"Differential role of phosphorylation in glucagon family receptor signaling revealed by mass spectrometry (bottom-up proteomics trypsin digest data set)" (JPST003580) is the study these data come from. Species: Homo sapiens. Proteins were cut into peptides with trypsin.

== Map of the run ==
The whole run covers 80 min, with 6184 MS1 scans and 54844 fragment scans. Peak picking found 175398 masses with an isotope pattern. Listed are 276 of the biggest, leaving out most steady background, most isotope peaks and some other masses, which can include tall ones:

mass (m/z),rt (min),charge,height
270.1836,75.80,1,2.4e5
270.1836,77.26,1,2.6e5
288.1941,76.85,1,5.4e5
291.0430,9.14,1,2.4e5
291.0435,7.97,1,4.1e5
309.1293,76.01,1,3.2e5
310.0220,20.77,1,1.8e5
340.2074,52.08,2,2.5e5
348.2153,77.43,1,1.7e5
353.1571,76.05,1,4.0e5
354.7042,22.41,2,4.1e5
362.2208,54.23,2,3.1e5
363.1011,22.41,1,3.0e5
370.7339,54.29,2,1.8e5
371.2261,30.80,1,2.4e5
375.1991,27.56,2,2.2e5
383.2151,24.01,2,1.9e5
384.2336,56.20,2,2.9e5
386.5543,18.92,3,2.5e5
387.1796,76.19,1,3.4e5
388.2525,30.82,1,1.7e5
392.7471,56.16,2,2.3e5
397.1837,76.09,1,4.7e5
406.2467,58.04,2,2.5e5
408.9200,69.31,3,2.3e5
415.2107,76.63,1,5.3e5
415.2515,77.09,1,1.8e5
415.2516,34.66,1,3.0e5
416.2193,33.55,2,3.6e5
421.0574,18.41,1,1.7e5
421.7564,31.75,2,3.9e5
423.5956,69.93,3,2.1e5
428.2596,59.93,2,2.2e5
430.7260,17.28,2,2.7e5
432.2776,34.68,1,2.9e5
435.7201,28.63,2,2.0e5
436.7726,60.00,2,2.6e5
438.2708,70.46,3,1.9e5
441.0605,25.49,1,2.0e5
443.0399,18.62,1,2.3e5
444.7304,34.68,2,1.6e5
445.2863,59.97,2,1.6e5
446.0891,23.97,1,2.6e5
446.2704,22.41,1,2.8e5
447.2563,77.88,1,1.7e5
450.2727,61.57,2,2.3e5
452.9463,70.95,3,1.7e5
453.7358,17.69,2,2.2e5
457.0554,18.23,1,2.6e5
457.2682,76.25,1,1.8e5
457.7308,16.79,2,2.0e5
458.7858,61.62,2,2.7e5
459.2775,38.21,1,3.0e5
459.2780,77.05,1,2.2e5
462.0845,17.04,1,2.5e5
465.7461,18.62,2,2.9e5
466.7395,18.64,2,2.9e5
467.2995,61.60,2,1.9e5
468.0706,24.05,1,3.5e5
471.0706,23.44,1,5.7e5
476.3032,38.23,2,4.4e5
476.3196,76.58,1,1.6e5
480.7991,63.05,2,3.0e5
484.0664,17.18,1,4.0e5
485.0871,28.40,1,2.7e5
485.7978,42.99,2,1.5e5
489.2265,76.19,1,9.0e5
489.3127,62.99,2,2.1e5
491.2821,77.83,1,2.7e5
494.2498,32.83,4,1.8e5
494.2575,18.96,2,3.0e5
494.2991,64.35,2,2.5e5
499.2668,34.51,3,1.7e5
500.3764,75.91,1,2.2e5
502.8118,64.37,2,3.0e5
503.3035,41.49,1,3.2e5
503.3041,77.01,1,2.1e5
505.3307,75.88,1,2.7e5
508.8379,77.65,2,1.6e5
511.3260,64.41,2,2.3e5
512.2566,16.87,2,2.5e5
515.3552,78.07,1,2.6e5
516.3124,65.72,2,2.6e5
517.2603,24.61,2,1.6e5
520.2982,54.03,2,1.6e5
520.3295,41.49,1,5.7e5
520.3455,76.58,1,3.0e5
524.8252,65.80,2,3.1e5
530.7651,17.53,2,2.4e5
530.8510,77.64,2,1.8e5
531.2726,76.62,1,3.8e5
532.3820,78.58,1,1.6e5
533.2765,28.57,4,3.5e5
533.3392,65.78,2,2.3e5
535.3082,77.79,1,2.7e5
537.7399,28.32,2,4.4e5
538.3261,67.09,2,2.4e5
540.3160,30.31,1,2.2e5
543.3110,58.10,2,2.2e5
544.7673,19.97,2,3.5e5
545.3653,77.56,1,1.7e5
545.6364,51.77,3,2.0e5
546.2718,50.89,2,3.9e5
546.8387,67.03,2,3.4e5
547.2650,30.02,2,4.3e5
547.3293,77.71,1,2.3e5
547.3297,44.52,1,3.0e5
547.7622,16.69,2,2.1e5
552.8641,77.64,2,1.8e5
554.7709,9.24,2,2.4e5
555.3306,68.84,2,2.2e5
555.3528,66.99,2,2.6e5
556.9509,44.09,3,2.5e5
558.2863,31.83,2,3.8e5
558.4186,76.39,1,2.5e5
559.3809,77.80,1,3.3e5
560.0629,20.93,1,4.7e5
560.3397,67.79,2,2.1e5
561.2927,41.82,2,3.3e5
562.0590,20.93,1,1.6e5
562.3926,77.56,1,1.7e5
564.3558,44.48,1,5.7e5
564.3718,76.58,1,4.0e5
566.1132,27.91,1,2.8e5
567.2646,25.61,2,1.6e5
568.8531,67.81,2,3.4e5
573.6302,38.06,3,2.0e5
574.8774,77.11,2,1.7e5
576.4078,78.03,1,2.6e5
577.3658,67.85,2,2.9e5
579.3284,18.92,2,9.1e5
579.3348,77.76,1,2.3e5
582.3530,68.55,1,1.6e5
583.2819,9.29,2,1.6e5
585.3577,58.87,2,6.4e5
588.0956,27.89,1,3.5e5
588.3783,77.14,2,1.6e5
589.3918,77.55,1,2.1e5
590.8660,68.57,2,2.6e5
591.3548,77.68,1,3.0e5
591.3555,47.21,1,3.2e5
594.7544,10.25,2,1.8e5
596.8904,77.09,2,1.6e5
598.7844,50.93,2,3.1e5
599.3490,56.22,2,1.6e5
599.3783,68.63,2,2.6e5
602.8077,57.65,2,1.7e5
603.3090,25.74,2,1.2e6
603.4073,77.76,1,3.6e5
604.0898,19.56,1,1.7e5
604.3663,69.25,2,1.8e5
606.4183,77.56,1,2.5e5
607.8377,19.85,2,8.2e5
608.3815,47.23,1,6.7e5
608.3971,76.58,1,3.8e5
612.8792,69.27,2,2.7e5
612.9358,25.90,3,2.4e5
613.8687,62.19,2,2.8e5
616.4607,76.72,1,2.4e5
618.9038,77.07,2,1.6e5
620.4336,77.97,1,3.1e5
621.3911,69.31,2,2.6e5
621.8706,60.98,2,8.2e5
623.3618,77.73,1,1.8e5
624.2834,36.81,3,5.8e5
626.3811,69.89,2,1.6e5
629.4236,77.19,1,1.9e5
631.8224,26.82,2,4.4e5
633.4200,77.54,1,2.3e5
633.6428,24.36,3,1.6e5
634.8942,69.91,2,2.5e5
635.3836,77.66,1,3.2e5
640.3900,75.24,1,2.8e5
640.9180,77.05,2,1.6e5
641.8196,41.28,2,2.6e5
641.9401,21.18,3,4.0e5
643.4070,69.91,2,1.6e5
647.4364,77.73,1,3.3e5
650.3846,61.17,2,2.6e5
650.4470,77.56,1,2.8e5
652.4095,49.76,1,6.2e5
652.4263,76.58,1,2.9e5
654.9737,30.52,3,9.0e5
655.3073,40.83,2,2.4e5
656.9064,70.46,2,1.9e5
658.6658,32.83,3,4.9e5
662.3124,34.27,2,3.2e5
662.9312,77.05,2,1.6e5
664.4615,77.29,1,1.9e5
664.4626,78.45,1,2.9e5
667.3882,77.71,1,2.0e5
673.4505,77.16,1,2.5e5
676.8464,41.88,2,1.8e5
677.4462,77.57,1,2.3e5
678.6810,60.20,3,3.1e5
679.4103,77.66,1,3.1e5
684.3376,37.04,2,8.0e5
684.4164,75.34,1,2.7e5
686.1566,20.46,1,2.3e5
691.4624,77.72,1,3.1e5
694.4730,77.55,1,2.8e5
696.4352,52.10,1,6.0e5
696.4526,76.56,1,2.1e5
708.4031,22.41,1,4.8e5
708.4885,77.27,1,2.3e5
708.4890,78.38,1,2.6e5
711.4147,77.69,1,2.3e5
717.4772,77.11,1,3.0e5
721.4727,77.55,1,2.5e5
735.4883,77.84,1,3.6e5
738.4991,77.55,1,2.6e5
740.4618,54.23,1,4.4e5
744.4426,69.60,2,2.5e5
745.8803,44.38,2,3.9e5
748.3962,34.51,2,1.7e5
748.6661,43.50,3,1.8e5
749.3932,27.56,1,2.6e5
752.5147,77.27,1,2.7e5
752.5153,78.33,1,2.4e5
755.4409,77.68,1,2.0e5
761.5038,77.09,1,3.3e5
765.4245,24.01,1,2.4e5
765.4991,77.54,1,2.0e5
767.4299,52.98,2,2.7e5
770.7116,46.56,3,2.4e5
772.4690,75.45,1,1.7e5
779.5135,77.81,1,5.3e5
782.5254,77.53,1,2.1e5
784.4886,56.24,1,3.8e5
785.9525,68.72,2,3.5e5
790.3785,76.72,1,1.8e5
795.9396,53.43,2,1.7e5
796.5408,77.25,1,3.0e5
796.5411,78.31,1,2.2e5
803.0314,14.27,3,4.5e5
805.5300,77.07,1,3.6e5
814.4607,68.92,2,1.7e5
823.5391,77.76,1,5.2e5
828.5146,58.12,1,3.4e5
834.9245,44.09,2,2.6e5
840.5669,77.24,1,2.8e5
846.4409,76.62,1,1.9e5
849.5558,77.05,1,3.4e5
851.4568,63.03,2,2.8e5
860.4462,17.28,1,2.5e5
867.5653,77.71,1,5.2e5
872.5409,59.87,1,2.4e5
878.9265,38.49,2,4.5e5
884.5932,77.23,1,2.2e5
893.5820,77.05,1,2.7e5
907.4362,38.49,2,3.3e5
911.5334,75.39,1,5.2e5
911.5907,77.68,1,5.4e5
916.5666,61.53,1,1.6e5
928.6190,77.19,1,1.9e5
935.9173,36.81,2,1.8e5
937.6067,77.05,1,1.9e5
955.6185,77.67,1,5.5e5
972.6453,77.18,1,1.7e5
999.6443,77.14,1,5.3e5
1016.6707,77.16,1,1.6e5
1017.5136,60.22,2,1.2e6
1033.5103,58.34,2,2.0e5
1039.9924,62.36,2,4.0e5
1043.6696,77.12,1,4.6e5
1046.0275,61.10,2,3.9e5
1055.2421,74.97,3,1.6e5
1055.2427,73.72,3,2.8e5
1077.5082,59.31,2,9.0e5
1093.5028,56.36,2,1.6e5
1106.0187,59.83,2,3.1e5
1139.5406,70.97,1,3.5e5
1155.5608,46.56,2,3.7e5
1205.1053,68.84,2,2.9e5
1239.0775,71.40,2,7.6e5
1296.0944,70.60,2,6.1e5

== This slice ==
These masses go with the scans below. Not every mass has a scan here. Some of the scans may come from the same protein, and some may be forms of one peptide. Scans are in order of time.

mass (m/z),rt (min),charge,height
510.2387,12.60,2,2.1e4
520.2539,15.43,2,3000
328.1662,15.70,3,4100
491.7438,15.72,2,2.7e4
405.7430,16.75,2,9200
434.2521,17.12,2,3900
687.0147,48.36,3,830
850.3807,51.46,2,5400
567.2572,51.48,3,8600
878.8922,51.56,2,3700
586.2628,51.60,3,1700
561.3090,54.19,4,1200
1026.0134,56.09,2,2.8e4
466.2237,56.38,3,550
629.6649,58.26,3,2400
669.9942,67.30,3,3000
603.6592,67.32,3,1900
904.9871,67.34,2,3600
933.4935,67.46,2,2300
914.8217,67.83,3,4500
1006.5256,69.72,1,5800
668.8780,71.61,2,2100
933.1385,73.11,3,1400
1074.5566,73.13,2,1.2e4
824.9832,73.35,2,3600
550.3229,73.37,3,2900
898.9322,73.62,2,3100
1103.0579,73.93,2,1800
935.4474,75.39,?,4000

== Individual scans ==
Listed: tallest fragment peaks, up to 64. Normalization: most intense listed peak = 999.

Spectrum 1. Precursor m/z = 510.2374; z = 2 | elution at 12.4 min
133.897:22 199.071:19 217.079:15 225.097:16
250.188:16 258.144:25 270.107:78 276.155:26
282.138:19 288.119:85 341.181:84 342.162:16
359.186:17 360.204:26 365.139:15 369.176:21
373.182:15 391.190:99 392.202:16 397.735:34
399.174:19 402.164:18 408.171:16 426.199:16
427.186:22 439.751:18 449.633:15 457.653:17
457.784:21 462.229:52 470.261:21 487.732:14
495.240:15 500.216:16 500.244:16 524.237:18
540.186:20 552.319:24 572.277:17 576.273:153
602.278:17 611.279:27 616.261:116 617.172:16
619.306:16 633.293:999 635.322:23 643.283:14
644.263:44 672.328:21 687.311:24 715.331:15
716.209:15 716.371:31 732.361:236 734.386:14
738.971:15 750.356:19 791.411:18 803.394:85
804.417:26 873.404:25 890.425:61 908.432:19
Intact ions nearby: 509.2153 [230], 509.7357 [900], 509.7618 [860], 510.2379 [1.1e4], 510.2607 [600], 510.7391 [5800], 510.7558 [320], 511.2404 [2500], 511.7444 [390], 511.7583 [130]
Peak identities: b2-H2O (199.071) | b2 (217.079) | b3-H2O (270.107) | b3 (288.119) | b4-NH3 (427.186) | b5 (572.277) | y5 (576.273) | b6 (687.311) | y6-NH3 (715.331) | y6 (732.361) | y7 (803.394) | y8-NH3 (873.404) | y8 (890.425)
Best candidate: ESARQDEGK
Assignment confidence: highly likely, 90%
Other candidates: ESARQDGEK (less likely, 5%)
Source protein: Neuromodulin (GAP43, P17677)

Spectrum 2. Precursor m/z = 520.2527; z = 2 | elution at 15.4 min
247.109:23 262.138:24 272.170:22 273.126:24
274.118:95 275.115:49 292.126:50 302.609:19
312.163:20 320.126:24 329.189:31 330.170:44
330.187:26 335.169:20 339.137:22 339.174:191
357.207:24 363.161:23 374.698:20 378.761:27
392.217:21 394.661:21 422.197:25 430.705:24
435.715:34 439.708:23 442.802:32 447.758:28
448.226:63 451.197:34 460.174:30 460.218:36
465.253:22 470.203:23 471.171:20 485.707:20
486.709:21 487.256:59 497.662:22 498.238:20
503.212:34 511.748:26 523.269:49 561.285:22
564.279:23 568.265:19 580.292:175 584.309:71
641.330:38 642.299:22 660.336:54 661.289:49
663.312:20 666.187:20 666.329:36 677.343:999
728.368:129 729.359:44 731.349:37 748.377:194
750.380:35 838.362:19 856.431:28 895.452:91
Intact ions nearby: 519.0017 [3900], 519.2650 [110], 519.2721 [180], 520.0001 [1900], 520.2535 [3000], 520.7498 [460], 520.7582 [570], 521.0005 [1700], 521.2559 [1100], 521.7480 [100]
Peak identities: y2 (272.170) | b3-H2O (274.118) | b3 (292.126) | y3-NH3 (312.163) | y3 (329.189) | a4 (335.169) | y6++ (339.174) | b4 (363.161) | y7++ (374.698) | y8-NH3++ (439.708) | y8++ (448.226) | b5 (460.218) | p-NH3++ (511.748) | y4 (523.269) | y5 (580.292) | y6 (677.343) | y7-NH3 (731.349) | y7 (748.377) | y8 (895.452)
Best candidate: GSFAPGH[Carbamidomethyl]GPR
Assignment confidence: highly likely, 90%
Other candidates: none close
Source protein: Transmembrane protein 160 (TMEM160, Q9NX00)

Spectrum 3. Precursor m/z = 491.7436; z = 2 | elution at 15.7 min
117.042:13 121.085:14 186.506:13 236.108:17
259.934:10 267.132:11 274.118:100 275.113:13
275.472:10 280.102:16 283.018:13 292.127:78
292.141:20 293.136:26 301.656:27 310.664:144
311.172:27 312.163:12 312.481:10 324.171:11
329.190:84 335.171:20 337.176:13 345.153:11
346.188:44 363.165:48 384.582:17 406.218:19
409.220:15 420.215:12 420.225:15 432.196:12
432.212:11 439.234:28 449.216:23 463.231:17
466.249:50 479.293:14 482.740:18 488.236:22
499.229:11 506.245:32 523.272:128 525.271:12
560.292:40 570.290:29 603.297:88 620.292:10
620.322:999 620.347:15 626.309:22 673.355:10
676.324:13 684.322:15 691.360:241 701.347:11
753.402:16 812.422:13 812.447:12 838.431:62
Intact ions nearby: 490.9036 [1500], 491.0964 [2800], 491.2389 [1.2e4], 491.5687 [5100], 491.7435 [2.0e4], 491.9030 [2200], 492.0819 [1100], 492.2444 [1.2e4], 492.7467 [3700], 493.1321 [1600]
Relative to scan 2, the neutral mass is about 57.02 Da lighter. Recurring here: that scan's b3, b4 and y3. Moved by the same mass, divided by the ion's charge: that scan's y4 to 466.249, y5 to 523.272, y6 to 620.322, y6++ to 310.664, y7 to 691.360.
Peak identities: b3-H2O (274.118) | b3 (292.127) | PGH internal (292.141) | y6++ (310.664) | y3-NH3 (312.163) | y3 (329.190) | a4 (335.171) | b4-H2O (345.153) | y7++ (346.188) | b4 (363.165) | y4-NH3 (449.216) | y9++ (463.231) | y4 (466.249) | p-H2O++ (482.740) | b6-H2O (499.229) | y5-NH3 (506.245) | y5 (523.272) | y6-NH3 (603.297) | y6 (620.322) | y7 (691.360) | y8 (838.431)
Best candidate: GSFAPGHGPR
Assignment confidence: almost certain, 99%
Other candidates: none close
Source protein: Transmembrane protein 160 (TMEM160, Q9NX00)

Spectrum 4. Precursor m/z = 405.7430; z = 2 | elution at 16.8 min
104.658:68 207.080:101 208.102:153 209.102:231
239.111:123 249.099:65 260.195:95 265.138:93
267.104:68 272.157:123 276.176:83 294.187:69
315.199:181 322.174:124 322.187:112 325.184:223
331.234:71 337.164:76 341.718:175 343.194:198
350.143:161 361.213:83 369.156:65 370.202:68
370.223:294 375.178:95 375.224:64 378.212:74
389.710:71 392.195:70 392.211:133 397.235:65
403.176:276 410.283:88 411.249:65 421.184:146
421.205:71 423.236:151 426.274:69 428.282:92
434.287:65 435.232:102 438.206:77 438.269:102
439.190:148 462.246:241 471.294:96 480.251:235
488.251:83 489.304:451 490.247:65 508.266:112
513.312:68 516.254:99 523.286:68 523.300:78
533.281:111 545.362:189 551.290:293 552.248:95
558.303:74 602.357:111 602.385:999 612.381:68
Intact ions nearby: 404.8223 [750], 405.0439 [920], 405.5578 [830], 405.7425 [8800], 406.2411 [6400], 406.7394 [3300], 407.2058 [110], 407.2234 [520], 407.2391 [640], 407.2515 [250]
Peak identities: b2 (209.102) | y2 (260.195) | LGT internal (272.157) | a3 (294.187) | b3 (322.187) | y3 (331.234) | LGTA internal (343.194) | y7-H2O++ (361.213) | y7++ (370.223) | p-NH3++ (397.235) | b5-H2O (462.246) | y5-H2O (471.294) | b5 (480.251) | y5 (489.304) | b6-H2O (533.281) | b6 (551.290) | y6 (602.385)
Best candidate: AHLGTALK
Assignment confidence: almost certain, 98%
Other candidates: none close
Source protein: Small ribosomal subunit protein uS12 (RPS23, P62266)

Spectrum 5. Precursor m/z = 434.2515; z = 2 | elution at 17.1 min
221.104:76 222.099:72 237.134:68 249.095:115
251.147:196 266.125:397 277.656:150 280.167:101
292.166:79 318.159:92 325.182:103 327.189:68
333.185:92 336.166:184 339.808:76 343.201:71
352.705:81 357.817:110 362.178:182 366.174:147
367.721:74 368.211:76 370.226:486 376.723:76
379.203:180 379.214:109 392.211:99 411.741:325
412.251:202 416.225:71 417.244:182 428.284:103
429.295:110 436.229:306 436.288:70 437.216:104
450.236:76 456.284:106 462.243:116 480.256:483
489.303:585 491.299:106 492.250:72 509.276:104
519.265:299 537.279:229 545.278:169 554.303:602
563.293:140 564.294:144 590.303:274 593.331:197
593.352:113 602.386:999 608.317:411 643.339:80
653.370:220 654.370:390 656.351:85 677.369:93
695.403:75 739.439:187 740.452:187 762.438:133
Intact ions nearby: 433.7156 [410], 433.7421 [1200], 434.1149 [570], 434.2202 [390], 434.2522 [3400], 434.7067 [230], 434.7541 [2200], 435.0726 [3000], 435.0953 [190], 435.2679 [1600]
Against scan 4, this peptide measures about 57.02 Da heavier. Shared peaks include scan 4's y5, y6 and y7++. Shifted by that mass: scan 4's b2 to 266.125, b3 to 379.214, b5 to 537.279, b6 to 608.317.
Peak identities: b2 (266.125) | y7++ (370.226) | b3 (379.214) | b4 (436.229) | y5 (489.303) | b5-H2O (519.265) | b5 (537.279) | b6-H2O (590.303) | y6 (602.386) | b6 (608.317) | y7 (739.439)
Best candidate: [Carbamidomethyl]-AHLGTALK
Assignment confidence: highly likely, 85%
Other candidates: something unlisted (less likely, 15%)
Source protein: Small ribosomal subunit protein uS12 (RPS23, P62266)

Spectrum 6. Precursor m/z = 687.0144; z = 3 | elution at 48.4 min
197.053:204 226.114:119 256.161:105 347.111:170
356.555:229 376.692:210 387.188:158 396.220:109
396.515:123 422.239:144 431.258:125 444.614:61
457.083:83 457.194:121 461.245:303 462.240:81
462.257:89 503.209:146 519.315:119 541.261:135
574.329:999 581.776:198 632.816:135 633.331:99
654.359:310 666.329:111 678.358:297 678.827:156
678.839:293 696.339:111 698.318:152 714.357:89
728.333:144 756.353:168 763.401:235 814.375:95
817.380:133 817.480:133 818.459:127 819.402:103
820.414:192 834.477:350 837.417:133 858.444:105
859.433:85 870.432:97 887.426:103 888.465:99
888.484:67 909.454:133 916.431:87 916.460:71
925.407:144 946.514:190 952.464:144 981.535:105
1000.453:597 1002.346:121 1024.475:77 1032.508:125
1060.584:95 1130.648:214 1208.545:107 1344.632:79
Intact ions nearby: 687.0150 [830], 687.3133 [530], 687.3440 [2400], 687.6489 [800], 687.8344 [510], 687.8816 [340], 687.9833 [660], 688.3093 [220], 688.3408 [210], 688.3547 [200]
Peak identities: y5 (461.245) | y6 (574.329) | b5 (654.359) | b6 (814.375) | b14-H2O++ (819.402) | y8 (834.477) | b8 (1000.453) | b10-NH3 (1208.545)
Best candidate: [Carbamidomethyl]-RPTEIC[Carbamidomethyl]ADPQFIIGGATR
Assignment confidence: less likely, 30%
Other candidates: something unlisted (more likely than not, 70%)
Source protein: Calpain-2 catalytic subunit (CAPN2, P17655), if the peptide is right

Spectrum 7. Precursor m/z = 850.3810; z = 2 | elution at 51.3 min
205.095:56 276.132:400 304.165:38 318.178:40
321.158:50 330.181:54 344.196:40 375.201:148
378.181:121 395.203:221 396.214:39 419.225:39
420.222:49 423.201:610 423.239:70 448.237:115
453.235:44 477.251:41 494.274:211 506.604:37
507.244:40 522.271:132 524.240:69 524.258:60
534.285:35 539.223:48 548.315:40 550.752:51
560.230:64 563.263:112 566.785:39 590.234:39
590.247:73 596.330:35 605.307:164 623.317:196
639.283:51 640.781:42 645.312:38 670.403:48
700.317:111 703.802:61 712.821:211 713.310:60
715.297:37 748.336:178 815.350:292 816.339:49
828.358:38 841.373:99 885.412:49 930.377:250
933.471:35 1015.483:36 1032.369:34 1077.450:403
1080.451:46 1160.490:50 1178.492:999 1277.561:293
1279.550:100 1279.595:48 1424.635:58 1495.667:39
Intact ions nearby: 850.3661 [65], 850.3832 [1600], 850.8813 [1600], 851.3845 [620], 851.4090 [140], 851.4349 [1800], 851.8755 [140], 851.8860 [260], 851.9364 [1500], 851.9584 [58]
Peak identities: b2 (205.095) | b3 (276.132) | AFV internal (318.178) | AFVT internal (419.225) | b4 (423.201) | y4 (448.237) | a5 (494.274) | b5 (522.271) | y9++ (539.223) | y5 (563.263) | b6-H2O (605.307) | b6 (623.317) | y11++ (639.283) | y6 (700.317) | y12-H2O++ (703.802) | y12++ (712.821) | y13++ (748.336) | y7 (815.350) | p-H2O++ (841.373) | b8 (885.412) | y8 (930.377) | y9 (1077.450) | y10-H2O (1160.490) | y10 (1178.492) | y11 (1277.561) | y12 (1424.635) | y13 (1495.667)
Best candidate: GFAFVTFDDHDSVDK
Assignment confidence: almost certain, 99%
Other candidates: none close
Source protein: Heterogeneous nuclear ribonucleoprotein A1 (HNRNPA1, P09651) (or a close relative)

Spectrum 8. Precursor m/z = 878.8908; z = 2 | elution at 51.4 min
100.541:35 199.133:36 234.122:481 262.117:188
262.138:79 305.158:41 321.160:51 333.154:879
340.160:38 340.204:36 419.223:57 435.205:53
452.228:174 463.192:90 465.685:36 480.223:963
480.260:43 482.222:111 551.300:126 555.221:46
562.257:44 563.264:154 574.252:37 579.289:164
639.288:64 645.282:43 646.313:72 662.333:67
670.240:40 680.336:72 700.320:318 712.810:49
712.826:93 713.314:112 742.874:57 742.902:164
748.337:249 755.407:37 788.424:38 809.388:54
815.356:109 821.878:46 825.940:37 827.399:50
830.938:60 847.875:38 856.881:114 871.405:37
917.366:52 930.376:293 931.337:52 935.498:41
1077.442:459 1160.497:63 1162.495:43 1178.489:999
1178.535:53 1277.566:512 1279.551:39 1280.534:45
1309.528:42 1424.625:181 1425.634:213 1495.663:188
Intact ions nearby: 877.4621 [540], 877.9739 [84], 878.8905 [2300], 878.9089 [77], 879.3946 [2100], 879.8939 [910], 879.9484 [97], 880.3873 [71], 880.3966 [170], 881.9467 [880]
Compared with scan 7, the neutral mass is about 57.02 Da heavier. The peaks in common include that scan's y7, y8, y9, y10, y11, y11++, y12 and y12++. Shifted by that mass: that scan's b2 to 262.117, b3 to 333.154, b4 to 480.223, b5 to 579.289, b6 to 680.336.
Peak identities: a2 (234.122) | b2 (262.117) | y2 (262.138) | a3 (305.158) | b3 (333.154) | AFVT internal (419.223) | a4 (452.228) | y8++ (465.685) | b4 (480.223) | y5 (563.264) | b5 (579.289) | y11++ (639.288) | b6-H2O (662.333) | b6 (680.336) | y6 (700.320) | y12++ (712.826) | b7-H2O (809.388) | y7 (815.356) | y14++ (821.878) | b7 (827.399) | y8 (930.376) | y9 (1077.442) | y10-H2O (1160.497) | y10 (1178.489) | y11 (1277.566) | b11 (1309.528) | y12 (1424.625) | y12 isotope (1425.634) | b13 (1495.663)
Best candidate: [Carbamidomethyl]-GFAFVTFDDHDSVDK
Assignment confidence: highly likely, 85%
Other candidates: something unlisted (less likely, 15%)
Source protein: Heterogeneous nuclear ribonucleoprotein A1 (HNRNPA1, P09651) (or a close relative)

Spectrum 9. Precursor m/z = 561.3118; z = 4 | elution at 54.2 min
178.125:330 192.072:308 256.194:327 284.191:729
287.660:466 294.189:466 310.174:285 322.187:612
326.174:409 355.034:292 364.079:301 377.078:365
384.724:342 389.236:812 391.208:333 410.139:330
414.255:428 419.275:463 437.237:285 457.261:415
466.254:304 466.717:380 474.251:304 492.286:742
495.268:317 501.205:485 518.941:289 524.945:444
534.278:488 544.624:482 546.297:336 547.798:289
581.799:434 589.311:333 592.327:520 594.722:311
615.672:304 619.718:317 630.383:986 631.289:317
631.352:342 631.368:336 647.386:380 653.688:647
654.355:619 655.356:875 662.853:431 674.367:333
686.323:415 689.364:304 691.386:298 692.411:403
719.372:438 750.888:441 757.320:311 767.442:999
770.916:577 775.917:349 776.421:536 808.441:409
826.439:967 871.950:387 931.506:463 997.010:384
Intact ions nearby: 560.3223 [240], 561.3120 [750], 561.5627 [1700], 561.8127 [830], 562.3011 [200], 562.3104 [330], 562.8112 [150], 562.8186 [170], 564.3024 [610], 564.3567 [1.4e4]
Peak identities: LAH internal (322.187) | y3 (389.236) | TLEL internal (457.261) | b4 (492.286) | y8++ (534.278) | y9-H2O++ (589.311) | y5 (630.383) | y16+++ (653.688) | y17+++ (691.386) | b6 (692.411) | y11++ (719.372) | y6 (767.442) | y12++ (775.917) | y12++ isotope (776.421) | y13++ (826.439)
Best candidate: [Carbamidomethyl]-LLAHVTLELQHYHQLLEK
Assignment confidence: more likely than not, 70%
Other candidates: LLAH[Carbamidomethyl]VTLELQHYHQLLEK (less likely, 10%); something unlisted (less likely, 20%)
Source protein: Methionine--tRNA ligase, cytoplasmic (MARS1, P56192), if the peptide is right

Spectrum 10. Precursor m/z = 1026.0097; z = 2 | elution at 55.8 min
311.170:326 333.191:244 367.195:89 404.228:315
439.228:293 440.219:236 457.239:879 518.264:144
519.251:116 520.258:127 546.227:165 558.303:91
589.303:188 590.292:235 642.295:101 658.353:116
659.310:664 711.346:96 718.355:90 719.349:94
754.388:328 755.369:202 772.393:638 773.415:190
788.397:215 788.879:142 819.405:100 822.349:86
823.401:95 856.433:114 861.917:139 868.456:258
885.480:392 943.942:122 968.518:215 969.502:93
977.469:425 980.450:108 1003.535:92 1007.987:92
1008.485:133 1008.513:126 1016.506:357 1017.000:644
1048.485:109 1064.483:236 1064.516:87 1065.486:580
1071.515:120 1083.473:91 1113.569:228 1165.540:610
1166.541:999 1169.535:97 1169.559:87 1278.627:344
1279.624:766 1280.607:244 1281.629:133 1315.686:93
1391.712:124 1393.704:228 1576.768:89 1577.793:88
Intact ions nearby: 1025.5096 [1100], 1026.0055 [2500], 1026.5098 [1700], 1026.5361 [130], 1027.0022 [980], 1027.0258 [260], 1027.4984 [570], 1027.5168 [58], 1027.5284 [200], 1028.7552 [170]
Peak identities: none
Best candidate: not identified

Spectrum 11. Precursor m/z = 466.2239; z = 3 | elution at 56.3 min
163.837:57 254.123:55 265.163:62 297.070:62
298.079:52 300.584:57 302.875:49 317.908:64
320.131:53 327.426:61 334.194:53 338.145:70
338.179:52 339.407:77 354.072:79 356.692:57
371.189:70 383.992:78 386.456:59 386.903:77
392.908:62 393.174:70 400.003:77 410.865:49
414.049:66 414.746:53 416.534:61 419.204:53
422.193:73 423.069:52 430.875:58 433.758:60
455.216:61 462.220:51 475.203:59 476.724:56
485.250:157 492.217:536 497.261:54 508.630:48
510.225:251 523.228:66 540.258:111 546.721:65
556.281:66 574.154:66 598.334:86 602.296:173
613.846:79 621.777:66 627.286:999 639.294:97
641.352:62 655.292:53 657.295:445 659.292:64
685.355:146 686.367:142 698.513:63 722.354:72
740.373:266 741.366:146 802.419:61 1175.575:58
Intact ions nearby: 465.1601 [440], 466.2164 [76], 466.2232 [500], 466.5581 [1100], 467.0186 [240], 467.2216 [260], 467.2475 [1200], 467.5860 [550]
Peak identities: b3-H2O (320.131) | b3 (338.145) | b5-H2O (492.217) | b5 (510.225) | y3-NH3 (523.228) | y3 (540.258) | y4 (627.286) | b6-H2O (639.294) | b6 (657.295) | y5-H2O (722.354) | y5 (740.373)
Best candidate: AHETAFLSW[Dioxidation]FR
Assignment confidence: highly likely, 85%
Other candidates: something unlisted (less likely, 15%)
Source protein: Transmembrane protein 160 (TMEM160, Q9NX00)

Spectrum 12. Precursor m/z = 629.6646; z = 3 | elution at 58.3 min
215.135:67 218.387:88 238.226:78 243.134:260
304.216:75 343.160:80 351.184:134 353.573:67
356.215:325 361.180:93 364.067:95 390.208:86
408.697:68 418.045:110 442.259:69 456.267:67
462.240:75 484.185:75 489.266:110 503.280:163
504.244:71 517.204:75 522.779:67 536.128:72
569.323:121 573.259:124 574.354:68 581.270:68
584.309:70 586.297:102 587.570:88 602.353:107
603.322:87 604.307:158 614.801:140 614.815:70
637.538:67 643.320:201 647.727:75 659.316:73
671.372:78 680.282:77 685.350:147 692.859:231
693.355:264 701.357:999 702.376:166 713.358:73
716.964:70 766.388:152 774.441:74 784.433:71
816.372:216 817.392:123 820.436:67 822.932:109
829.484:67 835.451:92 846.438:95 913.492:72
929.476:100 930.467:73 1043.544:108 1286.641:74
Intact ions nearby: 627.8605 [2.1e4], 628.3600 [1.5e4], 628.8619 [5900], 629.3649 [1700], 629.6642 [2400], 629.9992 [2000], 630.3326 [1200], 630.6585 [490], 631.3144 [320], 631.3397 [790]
Peak identities: a2 (215.135) | b2 (243.134) | VGGE internal (343.160) | y6++ (351.184) | b3 (356.215) | y7++ (408.697) | b4 (503.280) | y10++ (586.297) | b5 (602.353) | y5 (604.307) | y11++ (614.815) | y12++ (643.320) | y13++ (692.859) | y13++ isotope (693.355) | y6 (701.357) | y14++ (766.388) | y7 (816.372) | y15++ (822.932) | y8 (929.476)
Best candidate: IELFVGGELIDPADDRK
Assignment confidence: almost certain, 99%
Other candidates: none close
Source protein: Ubiquitin carboxyl-terminal hydrolase 9X (USP9X, Q93008)

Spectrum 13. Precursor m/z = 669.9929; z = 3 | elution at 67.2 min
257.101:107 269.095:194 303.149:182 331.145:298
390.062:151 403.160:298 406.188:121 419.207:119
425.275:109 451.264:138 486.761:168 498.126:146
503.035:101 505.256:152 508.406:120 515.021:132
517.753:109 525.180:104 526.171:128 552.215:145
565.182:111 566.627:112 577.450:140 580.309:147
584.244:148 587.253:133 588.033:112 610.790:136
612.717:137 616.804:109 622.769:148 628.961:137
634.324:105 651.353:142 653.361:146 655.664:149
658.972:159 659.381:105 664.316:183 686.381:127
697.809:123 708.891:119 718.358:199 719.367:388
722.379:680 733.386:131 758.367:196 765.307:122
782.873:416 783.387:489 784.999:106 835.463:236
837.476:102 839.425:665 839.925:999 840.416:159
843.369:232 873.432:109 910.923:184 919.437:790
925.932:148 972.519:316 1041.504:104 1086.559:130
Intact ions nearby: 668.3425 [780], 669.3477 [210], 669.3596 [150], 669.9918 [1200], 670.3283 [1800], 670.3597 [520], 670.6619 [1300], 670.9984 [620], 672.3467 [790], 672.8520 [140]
Peak identities: a2 (303.149) | b2 (331.145) | C[Carbamidomethyl]LE internal (403.160) | y3 (451.264) | y8++ (486.761) | y4 (580.309) | b8++ (587.253) | y5-NH3 (634.324) | y5 (651.353) | p-NH3+++ (664.316) | y11++ (718.358) | y6 (722.379) | y12++ (782.873) | y7 (835.463) | y13++ (839.425) | y13++ isotope (839.925) | y14-NH3++ (910.923) | y14++ (919.437) | y8 (972.519) | y9 (1086.559)
Best candidate: [Carbamidomethyl]-IC[Carbamidomethyl]LEYWNHLAAELYR
Assignment confidence: highly likely, 85%
Other candidates: something unlisted (less likely, 15%)
Source protein: Exportin-1 (XPO1, O14980)

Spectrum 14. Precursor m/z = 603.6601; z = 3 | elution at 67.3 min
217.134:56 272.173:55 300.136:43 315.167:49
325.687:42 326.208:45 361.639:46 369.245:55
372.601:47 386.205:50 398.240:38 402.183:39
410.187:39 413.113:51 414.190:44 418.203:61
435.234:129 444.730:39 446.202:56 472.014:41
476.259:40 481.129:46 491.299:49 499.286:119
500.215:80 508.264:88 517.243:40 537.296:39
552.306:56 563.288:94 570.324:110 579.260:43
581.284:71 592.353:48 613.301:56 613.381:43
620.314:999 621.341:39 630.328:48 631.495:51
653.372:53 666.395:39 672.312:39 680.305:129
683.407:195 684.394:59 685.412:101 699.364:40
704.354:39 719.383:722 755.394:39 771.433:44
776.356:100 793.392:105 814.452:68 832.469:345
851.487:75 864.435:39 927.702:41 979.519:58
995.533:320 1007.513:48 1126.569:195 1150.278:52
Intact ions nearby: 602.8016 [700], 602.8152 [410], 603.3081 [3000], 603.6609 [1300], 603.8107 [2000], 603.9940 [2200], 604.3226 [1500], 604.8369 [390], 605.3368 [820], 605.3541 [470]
Peak identities: y2 (272.173) | SNI internal (315.167) | b4 (369.245) | IASN internal (386.205) | IVGQ internal (398.240) | y3-NH3 (418.203) | y3 (435.234) | GQYP internal (446.202) | b6-H2O (552.306) | y4 (563.288) | b6 (570.324) | y5 (620.314) | b7 (683.407) | y6 (719.383) | b8 (814.452) | y7 (832.469) | y8 (995.533) | y9 (1126.569)
Best candidate: AIIASNIMYIVGQYPR
Assignment confidence: almost certain, 99%
Other candidates: none close
Source protein: Exportin-1 (XPO1, O14980)

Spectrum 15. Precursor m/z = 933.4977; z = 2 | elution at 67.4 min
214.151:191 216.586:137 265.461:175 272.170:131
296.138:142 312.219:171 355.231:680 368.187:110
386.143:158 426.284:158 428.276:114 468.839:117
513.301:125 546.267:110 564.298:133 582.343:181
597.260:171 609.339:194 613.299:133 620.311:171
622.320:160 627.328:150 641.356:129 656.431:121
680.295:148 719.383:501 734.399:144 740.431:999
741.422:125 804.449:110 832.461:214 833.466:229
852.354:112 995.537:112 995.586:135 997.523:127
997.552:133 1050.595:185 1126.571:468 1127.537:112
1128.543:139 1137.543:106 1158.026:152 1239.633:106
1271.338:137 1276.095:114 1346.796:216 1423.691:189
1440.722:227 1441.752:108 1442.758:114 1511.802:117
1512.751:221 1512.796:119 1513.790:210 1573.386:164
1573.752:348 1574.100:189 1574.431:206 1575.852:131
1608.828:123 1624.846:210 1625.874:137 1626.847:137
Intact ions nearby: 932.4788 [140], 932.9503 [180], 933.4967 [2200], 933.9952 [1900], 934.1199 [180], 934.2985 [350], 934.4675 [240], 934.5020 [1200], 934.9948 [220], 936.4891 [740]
Relative to scan 14, this peptide measures about 57.02 Da heavier. Recurring here: that scan's y2, y5, y6, y7, y8 and y9. Shifted by that mass: that scan's b7 to 740.431.
Peak identities: a2 (214.151) | y2 (272.170) | b3 (355.231) | b5 (513.301) | y4-NH3 (546.267) | b6-H2O (609.339) | y5 (620.311) | y6 (719.383) | b7 (740.431) | y7 (832.461) | y7 isotope (833.466) | y8 (995.537) | y9 (1126.571) | y10 (1239.633) | y12-NH3 (1423.691) | y12 (1440.722) | y14 (1624.846)
Best candidate: [Carbamidomethyl]-AIIASNIMYIVGQYPR
Assignment confidence: more likely than not, 75%
Other candidates: something unlisted (less likely, 25%)
Source protein: Exportin-1 (XPO1, O14980), if the peptide is right

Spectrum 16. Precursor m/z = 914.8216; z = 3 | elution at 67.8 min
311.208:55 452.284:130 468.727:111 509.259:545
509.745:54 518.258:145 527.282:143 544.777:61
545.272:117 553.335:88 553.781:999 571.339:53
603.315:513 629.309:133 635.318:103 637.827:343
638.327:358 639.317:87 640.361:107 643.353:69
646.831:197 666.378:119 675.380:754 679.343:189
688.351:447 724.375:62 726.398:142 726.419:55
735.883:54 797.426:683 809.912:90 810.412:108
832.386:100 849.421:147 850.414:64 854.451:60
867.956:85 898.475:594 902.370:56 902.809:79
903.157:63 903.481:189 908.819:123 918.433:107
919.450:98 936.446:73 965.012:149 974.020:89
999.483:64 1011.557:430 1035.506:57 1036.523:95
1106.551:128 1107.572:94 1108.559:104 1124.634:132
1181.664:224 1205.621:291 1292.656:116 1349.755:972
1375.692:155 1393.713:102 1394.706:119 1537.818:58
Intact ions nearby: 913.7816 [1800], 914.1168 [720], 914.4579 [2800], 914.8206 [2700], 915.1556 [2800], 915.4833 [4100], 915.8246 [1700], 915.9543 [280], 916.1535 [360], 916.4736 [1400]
Peak identities: none
Best candidate: unassigned

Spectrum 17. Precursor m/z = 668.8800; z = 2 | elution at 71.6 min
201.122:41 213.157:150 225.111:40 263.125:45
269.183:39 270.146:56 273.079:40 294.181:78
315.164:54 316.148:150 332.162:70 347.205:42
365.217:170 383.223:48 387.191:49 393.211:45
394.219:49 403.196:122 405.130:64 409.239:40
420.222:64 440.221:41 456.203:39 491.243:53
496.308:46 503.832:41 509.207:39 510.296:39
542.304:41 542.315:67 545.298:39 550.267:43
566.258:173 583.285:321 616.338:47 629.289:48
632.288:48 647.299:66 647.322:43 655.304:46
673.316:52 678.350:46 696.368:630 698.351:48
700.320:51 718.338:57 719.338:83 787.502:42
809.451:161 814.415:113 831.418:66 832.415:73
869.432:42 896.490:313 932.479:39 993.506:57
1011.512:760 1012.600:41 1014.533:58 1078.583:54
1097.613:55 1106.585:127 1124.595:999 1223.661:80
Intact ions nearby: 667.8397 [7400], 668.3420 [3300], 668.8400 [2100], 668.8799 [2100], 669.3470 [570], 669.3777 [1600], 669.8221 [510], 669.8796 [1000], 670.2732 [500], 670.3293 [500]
Peak identities: SI internal (201.122) | b2 (213.157) | y2 (294.181) | LDS internal (316.148) | IW[Dioxidation] internal (332.162) | y3-H2O (347.205) | y3 (365.217) | IW[Dioxidation]A internal (403.196) | IW[Dioxidation]AF internal (550.267) | y4-NH3 (566.258) | y4 (583.285) | y5 (696.368) | y6 (809.451) | y7 (896.490) | y8-H2O (993.506) | y8 (1011.512) | y9-H2O (1106.585) | y9 (1124.595) | y10 (1223.661)
Best candidate: LVLDSIIW[Dioxidation]AFK
Assignment confidence: highly likely, 90%
Other candidates: none close
Source protein: Exportin-1 (XPO1, O14980)

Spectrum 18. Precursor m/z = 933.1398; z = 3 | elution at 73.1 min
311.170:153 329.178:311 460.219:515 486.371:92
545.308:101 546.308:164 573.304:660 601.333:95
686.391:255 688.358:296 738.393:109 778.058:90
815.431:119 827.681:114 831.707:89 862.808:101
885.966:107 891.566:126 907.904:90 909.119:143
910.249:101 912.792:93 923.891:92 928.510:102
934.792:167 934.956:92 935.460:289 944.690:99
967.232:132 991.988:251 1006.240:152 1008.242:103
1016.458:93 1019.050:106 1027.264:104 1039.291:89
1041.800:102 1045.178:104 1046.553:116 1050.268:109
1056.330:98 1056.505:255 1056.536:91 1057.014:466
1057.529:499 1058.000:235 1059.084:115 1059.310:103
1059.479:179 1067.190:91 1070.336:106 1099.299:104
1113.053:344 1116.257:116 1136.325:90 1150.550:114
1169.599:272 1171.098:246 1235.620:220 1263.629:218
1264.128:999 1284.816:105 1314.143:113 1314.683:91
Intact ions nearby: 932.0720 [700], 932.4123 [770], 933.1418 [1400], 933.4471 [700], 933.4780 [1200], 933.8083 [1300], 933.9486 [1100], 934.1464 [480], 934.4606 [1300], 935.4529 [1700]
Peak identities: b3-H2O (311.170) | b3 (329.178) | b4 (460.219) | a5 (545.308) | b5 (573.304) | y5 (601.333) | b6 (686.391) | y6 (688.358) | b7 (815.431) | b8 (928.510) | y16++ (935.460) | y17++ (991.988) | y18++ (1056.505) | y18++ isotope (1057.014) | y19++ (1113.053) | y20++ (1169.599) | y22++ (1263.629) | y23++ (1314.143)
Best candidate: [Carbamidomethyl]-ITGMLLEIDNSELLHMLESPESLR
Assignment confidence: about even, 40%
Other candidates: something unlisted (about even, 60%)
Source protein: Polyadenylate-binding protein 1 (PABPC1, P11940) (or a close relative), if the peptide is right

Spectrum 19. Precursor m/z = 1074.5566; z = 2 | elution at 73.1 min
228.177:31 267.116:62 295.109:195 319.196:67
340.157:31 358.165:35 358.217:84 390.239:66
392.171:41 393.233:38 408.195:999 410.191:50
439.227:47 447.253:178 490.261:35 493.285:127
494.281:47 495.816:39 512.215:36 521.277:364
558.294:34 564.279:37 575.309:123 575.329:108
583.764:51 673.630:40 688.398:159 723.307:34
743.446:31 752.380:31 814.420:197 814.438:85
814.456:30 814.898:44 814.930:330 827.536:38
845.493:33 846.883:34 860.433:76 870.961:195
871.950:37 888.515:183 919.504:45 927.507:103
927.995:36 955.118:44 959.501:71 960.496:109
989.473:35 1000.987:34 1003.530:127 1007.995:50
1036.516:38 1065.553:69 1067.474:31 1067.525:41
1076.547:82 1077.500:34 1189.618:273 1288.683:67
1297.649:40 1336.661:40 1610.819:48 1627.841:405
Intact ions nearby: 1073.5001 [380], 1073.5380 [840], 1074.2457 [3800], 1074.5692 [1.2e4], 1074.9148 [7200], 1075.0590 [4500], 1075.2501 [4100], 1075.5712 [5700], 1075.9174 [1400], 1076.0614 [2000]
Peak identities: a2 (267.116) | b2 (295.109) | y3 (319.196) | PNQ internal (340.157) | MLL internal (358.217) | b3 (408.195) | PNQV internal (439.227) | y4 (447.253) | a4 (493.285) | b4 (521.277) | y5-NH3 (558.294) | y5 (575.309) | y6 (688.398) | y14++ (814.420) | b7 (860.433) | y15++ (870.961) | y8 (888.515) | y16++ (927.507) | b8 (959.501) | y9 (1003.530) | p-H2O++ (1065.553) | y10 (1189.618) | y11 (1288.683) | y14-NH3 (1610.819) | y14 (1627.841)
Best candidate: YMLLPNQVWDSIIQQATK
Assignment confidence: almost certain, 99%
Other candidates: none close
Source protein: Exportin-1 (XPO1, O14980)

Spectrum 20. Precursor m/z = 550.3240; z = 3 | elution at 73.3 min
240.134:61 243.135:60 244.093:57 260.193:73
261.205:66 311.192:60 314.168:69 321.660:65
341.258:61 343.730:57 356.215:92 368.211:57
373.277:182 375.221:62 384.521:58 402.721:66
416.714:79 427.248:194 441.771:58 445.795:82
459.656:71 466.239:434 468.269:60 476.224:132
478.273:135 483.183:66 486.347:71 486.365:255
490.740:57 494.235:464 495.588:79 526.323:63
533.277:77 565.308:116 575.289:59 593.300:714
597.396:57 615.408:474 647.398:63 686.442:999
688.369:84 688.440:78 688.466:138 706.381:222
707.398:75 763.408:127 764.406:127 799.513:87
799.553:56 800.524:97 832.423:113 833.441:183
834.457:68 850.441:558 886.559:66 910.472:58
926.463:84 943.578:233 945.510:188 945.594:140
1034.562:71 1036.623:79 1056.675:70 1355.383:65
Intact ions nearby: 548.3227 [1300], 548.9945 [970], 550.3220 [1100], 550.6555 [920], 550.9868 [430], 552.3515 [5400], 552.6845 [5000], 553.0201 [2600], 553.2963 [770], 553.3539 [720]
Peak identities: EI internal (243.135) | b3 (244.093) | y2 (260.193) | y6++ (343.730) | EIL internal (356.215) | y3 (373.277) | b9-H2O++ (416.714) | a5 (466.239) | b5-H2O (476.224) | y4 (486.365) | b5 (494.235) | a6 (565.308) | b6-H2O (575.289) | b6 (593.300) | y5-H2O (597.396) | y5 (615.408) | y6 (686.442) | b7-H2O (688.369) | b7 (706.381) | b8 (763.408) | b9-H2O (832.423) | b9 (850.441) | y8 (886.559) | y9 (943.578) | b10-H2O (945.510) | b11 (1034.562) | y10 (1056.675)
Best candidate: DGALHVIGSLAEILLK
Assignment confidence: almost certain, 99%
Other candidates: none close
Source protein: Importin-8 (IPO8, O15397)

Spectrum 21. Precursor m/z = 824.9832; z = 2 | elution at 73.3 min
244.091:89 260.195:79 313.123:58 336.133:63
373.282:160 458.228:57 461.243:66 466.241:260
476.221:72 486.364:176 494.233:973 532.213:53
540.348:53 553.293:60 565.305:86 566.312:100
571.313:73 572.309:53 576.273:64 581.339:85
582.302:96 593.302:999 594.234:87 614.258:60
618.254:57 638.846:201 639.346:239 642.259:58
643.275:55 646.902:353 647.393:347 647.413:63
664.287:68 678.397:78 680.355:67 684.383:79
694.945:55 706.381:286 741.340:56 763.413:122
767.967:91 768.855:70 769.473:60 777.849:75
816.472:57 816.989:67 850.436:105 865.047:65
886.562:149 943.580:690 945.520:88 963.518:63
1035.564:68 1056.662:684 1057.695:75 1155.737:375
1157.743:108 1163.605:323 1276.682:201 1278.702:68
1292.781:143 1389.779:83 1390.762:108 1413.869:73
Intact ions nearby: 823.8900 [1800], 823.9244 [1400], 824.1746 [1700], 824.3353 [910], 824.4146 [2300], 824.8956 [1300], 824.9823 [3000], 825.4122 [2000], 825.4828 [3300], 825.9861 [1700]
The same neutral mass as scan 20, at another charge and at about the same time. Recurring here: that scan's b8, b9, y2, y3, y4, y8, y9 and y10.
Peak identities: b3 (244.091) | y2 (260.195) | y3 (373.282) | a5 (466.241) | b5-H2O (476.221) | y4 (486.364) | b5 (494.233) | a6 (565.305) | b12++ (582.302) | b6 (593.302) | b13++ (638.846) | b13++ isotope (639.346) | y12++ (646.902) | b7 (706.381) | b8 (763.413) | p-NH3++ (816.472) | b9 (850.436) | y8 (886.562) | y9 (943.580) | b10-H2O (945.520) | b10 (963.518) | y10 (1056.662) | y11 (1155.737) | b12 (1163.605) | b13 (1276.682) | y12 (1292.781) | b14 (1389.779)
Best candidate: DGALHVIGSLAEILLK
Assignment confidence: almost certain, 99%
Other candidates: none close
Source protein: Importin-8 (IPO8, O15397)

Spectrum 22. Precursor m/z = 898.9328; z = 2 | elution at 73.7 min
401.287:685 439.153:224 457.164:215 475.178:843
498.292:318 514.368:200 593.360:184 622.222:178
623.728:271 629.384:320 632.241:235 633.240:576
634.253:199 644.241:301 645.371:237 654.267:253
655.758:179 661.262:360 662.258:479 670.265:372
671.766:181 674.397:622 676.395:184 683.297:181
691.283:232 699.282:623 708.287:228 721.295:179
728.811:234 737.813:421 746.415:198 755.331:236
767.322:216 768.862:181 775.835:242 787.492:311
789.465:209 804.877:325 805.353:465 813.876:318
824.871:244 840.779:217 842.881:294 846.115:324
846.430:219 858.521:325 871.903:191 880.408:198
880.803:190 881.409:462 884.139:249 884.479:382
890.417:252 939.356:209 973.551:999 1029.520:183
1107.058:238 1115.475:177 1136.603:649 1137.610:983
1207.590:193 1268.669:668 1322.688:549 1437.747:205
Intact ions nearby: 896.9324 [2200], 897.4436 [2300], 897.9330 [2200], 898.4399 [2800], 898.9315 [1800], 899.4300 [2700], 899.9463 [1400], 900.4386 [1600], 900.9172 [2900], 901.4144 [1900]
Peak identities: y3 (401.287) | b5-H2O (457.164) | b5 (475.178) | y4 (514.368) | b6 (661.262) | y5 (674.397) | y6 (787.492) | y7 (858.521) | p-NH3++ (890.417) | b8 (939.356) | y8 (973.551) | y9 (1136.603) | y10 (1322.688) | y11 (1437.747)
Best candidate: [Carbamidomethyl]-GSASDWYDALC[Carbamidomethyl]ILLR
Assignment confidence: more likely than not, 70%
Other candidates: something unlisted (less likely, 30%)
Source protein: Ubiquitin carboxyl-terminal hydrolase 9X (USP9X, Q93008), if the peptide is right

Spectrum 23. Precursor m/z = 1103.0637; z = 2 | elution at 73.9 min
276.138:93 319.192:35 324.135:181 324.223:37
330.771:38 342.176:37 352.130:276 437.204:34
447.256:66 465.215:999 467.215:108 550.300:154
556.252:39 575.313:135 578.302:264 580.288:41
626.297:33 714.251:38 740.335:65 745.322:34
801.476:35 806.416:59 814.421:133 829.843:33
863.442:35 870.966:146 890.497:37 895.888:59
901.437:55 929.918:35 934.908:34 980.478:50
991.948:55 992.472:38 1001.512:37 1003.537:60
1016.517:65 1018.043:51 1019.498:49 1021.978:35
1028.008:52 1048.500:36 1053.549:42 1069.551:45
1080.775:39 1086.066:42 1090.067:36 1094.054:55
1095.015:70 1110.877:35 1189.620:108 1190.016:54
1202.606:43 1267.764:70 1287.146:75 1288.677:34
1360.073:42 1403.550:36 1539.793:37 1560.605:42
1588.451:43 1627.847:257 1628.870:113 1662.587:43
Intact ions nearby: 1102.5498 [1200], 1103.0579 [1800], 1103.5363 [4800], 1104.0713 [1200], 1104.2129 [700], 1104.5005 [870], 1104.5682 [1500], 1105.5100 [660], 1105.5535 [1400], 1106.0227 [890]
Relative to scan 19, this peptide measures about 57.01 Da heavier. Shared peaks include scan 19's y4, y5, y9, y10, y11, y14, y14++ and y15++. Shifted by that mass: scan 19's b2 to 352.130, b3 to 465.215, b4 to 578.302, b8 to 1016.517.
Peak identities: y3 (319.192) | a2 (324.135) | NQV internal (342.176) | b2 (352.130) | y4 (447.256) | b3 (465.215) | y5 (575.313) | b4 (578.302) | PNQVWD internal (740.335) | y7 (801.476) | y14++ (814.421) | y15++ (870.966) | y9 (1003.537) | b8 (1016.517) | p-H2O++ (1094.054) | y10 (1189.620) | b9 (1202.606) | y11 (1288.677) | y14 (1627.847)
Best candidate: [Carbamidomethyl]-YMLLPNQVWDSIIQQATK
Assignment confidence: more likely than not, 75%
Other candidates: something unlisted (less likely, 25%)
Source protein: Exportin-1 (XPO1, O14980), if the peptide is right

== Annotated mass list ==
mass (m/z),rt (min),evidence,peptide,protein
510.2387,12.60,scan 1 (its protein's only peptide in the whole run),ESARQDEGK,GAP43 (rests on one peptide)
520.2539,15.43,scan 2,GSFAPGH[Carbamidomethyl]GPR,TMEM160
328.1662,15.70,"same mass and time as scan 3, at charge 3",GSFAPGHGPR,TMEM160
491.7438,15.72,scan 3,GSFAPGHGPR,TMEM160
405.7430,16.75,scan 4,AHLGTALK,RPS23
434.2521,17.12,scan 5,[Carbamidomethyl]-AHLGTALK,RPS23
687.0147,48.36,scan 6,[Carbamidomethyl]-RPTEIC[Carbamidomethyl]ADPQFIIGGATR (only a guess),"CAPN2, if the peptide is right"
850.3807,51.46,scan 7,GFAFVTFDDHDSVDK,HNRNPA1 (or a close relative)
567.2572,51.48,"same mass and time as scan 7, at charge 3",GFAFVTFDDHDSVDK,HNRNPA1 (or a close relative)
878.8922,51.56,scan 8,[Carbamidomethyl]-GFAFVTFDDHDSVDK,HNRNPA1 (or a close relative)
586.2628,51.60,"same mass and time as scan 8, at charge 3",[Carbamidomethyl]-GFAFVTFDDHDSVDK,HNRNPA1 (or a close relative)
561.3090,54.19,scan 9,[Carbamidomethyl]-LLAHVTLELQHYHQLLEK (uncertain),"MARS1, if the peptide is right"
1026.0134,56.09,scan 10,unlabelled,-
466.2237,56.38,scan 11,AHETAFLSW[Dioxidation]FR,TMEM160
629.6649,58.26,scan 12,IELFVGGELIDPADDRK,USP9X
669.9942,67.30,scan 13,[Carbamidomethyl]-IC[Carbamidomethyl]LEYWNHLAAELYR,XPO1
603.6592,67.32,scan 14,AIIASNIMYIVGQYPR,XPO1
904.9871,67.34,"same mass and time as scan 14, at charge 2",AIIASNIMYIVGQYPR,XPO1
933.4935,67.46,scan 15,[Carbamidomethyl]-AIIASNIMYIVGQYPR (uncertain),"XPO1, if the peptide is right"
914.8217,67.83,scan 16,unlabelled,-
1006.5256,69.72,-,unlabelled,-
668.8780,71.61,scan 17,LVLDSIIW[Dioxidation]AFK,XPO1
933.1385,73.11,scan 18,[Carbamidomethyl]-ITGMLLEIDNSELLHMLESPESLR (only a guess),"PABPC1 (or a close relative), if the peptide is right"
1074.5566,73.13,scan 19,YMLLPNQVWDSIIQQATK,XPO1
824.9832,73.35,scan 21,DGALHVIGSLAEILLK,IPO8
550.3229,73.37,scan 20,DGALHVIGSLAEILLK,IPO8
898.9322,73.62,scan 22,[Carbamidomethyl]-GSASDWYDALC[Carbamidomethyl]ILLR (uncertain),"USP9X, if the peptide is right"
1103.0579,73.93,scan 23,[Carbamidomethyl]-YMLLPNQVWDSIIQQATK (uncertain),"XPO1, if the peptide is right"
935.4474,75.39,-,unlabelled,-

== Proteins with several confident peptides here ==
- Scans 2, 3 and 11: 2 peptides of Transmembrane protein 160 (TMEM160, Q9NX00). These scans cover residues 35-44 and 66-76 of its 188 residues.
- Scans 13, 14, 17 and 19: 4 peptides of Exportin-1 (XPO1, O14980). These scans cover residues 368-382, 538-553, 657-674 and 873-883 of its 1071 residues. Scans 15 and 23 may belong here too.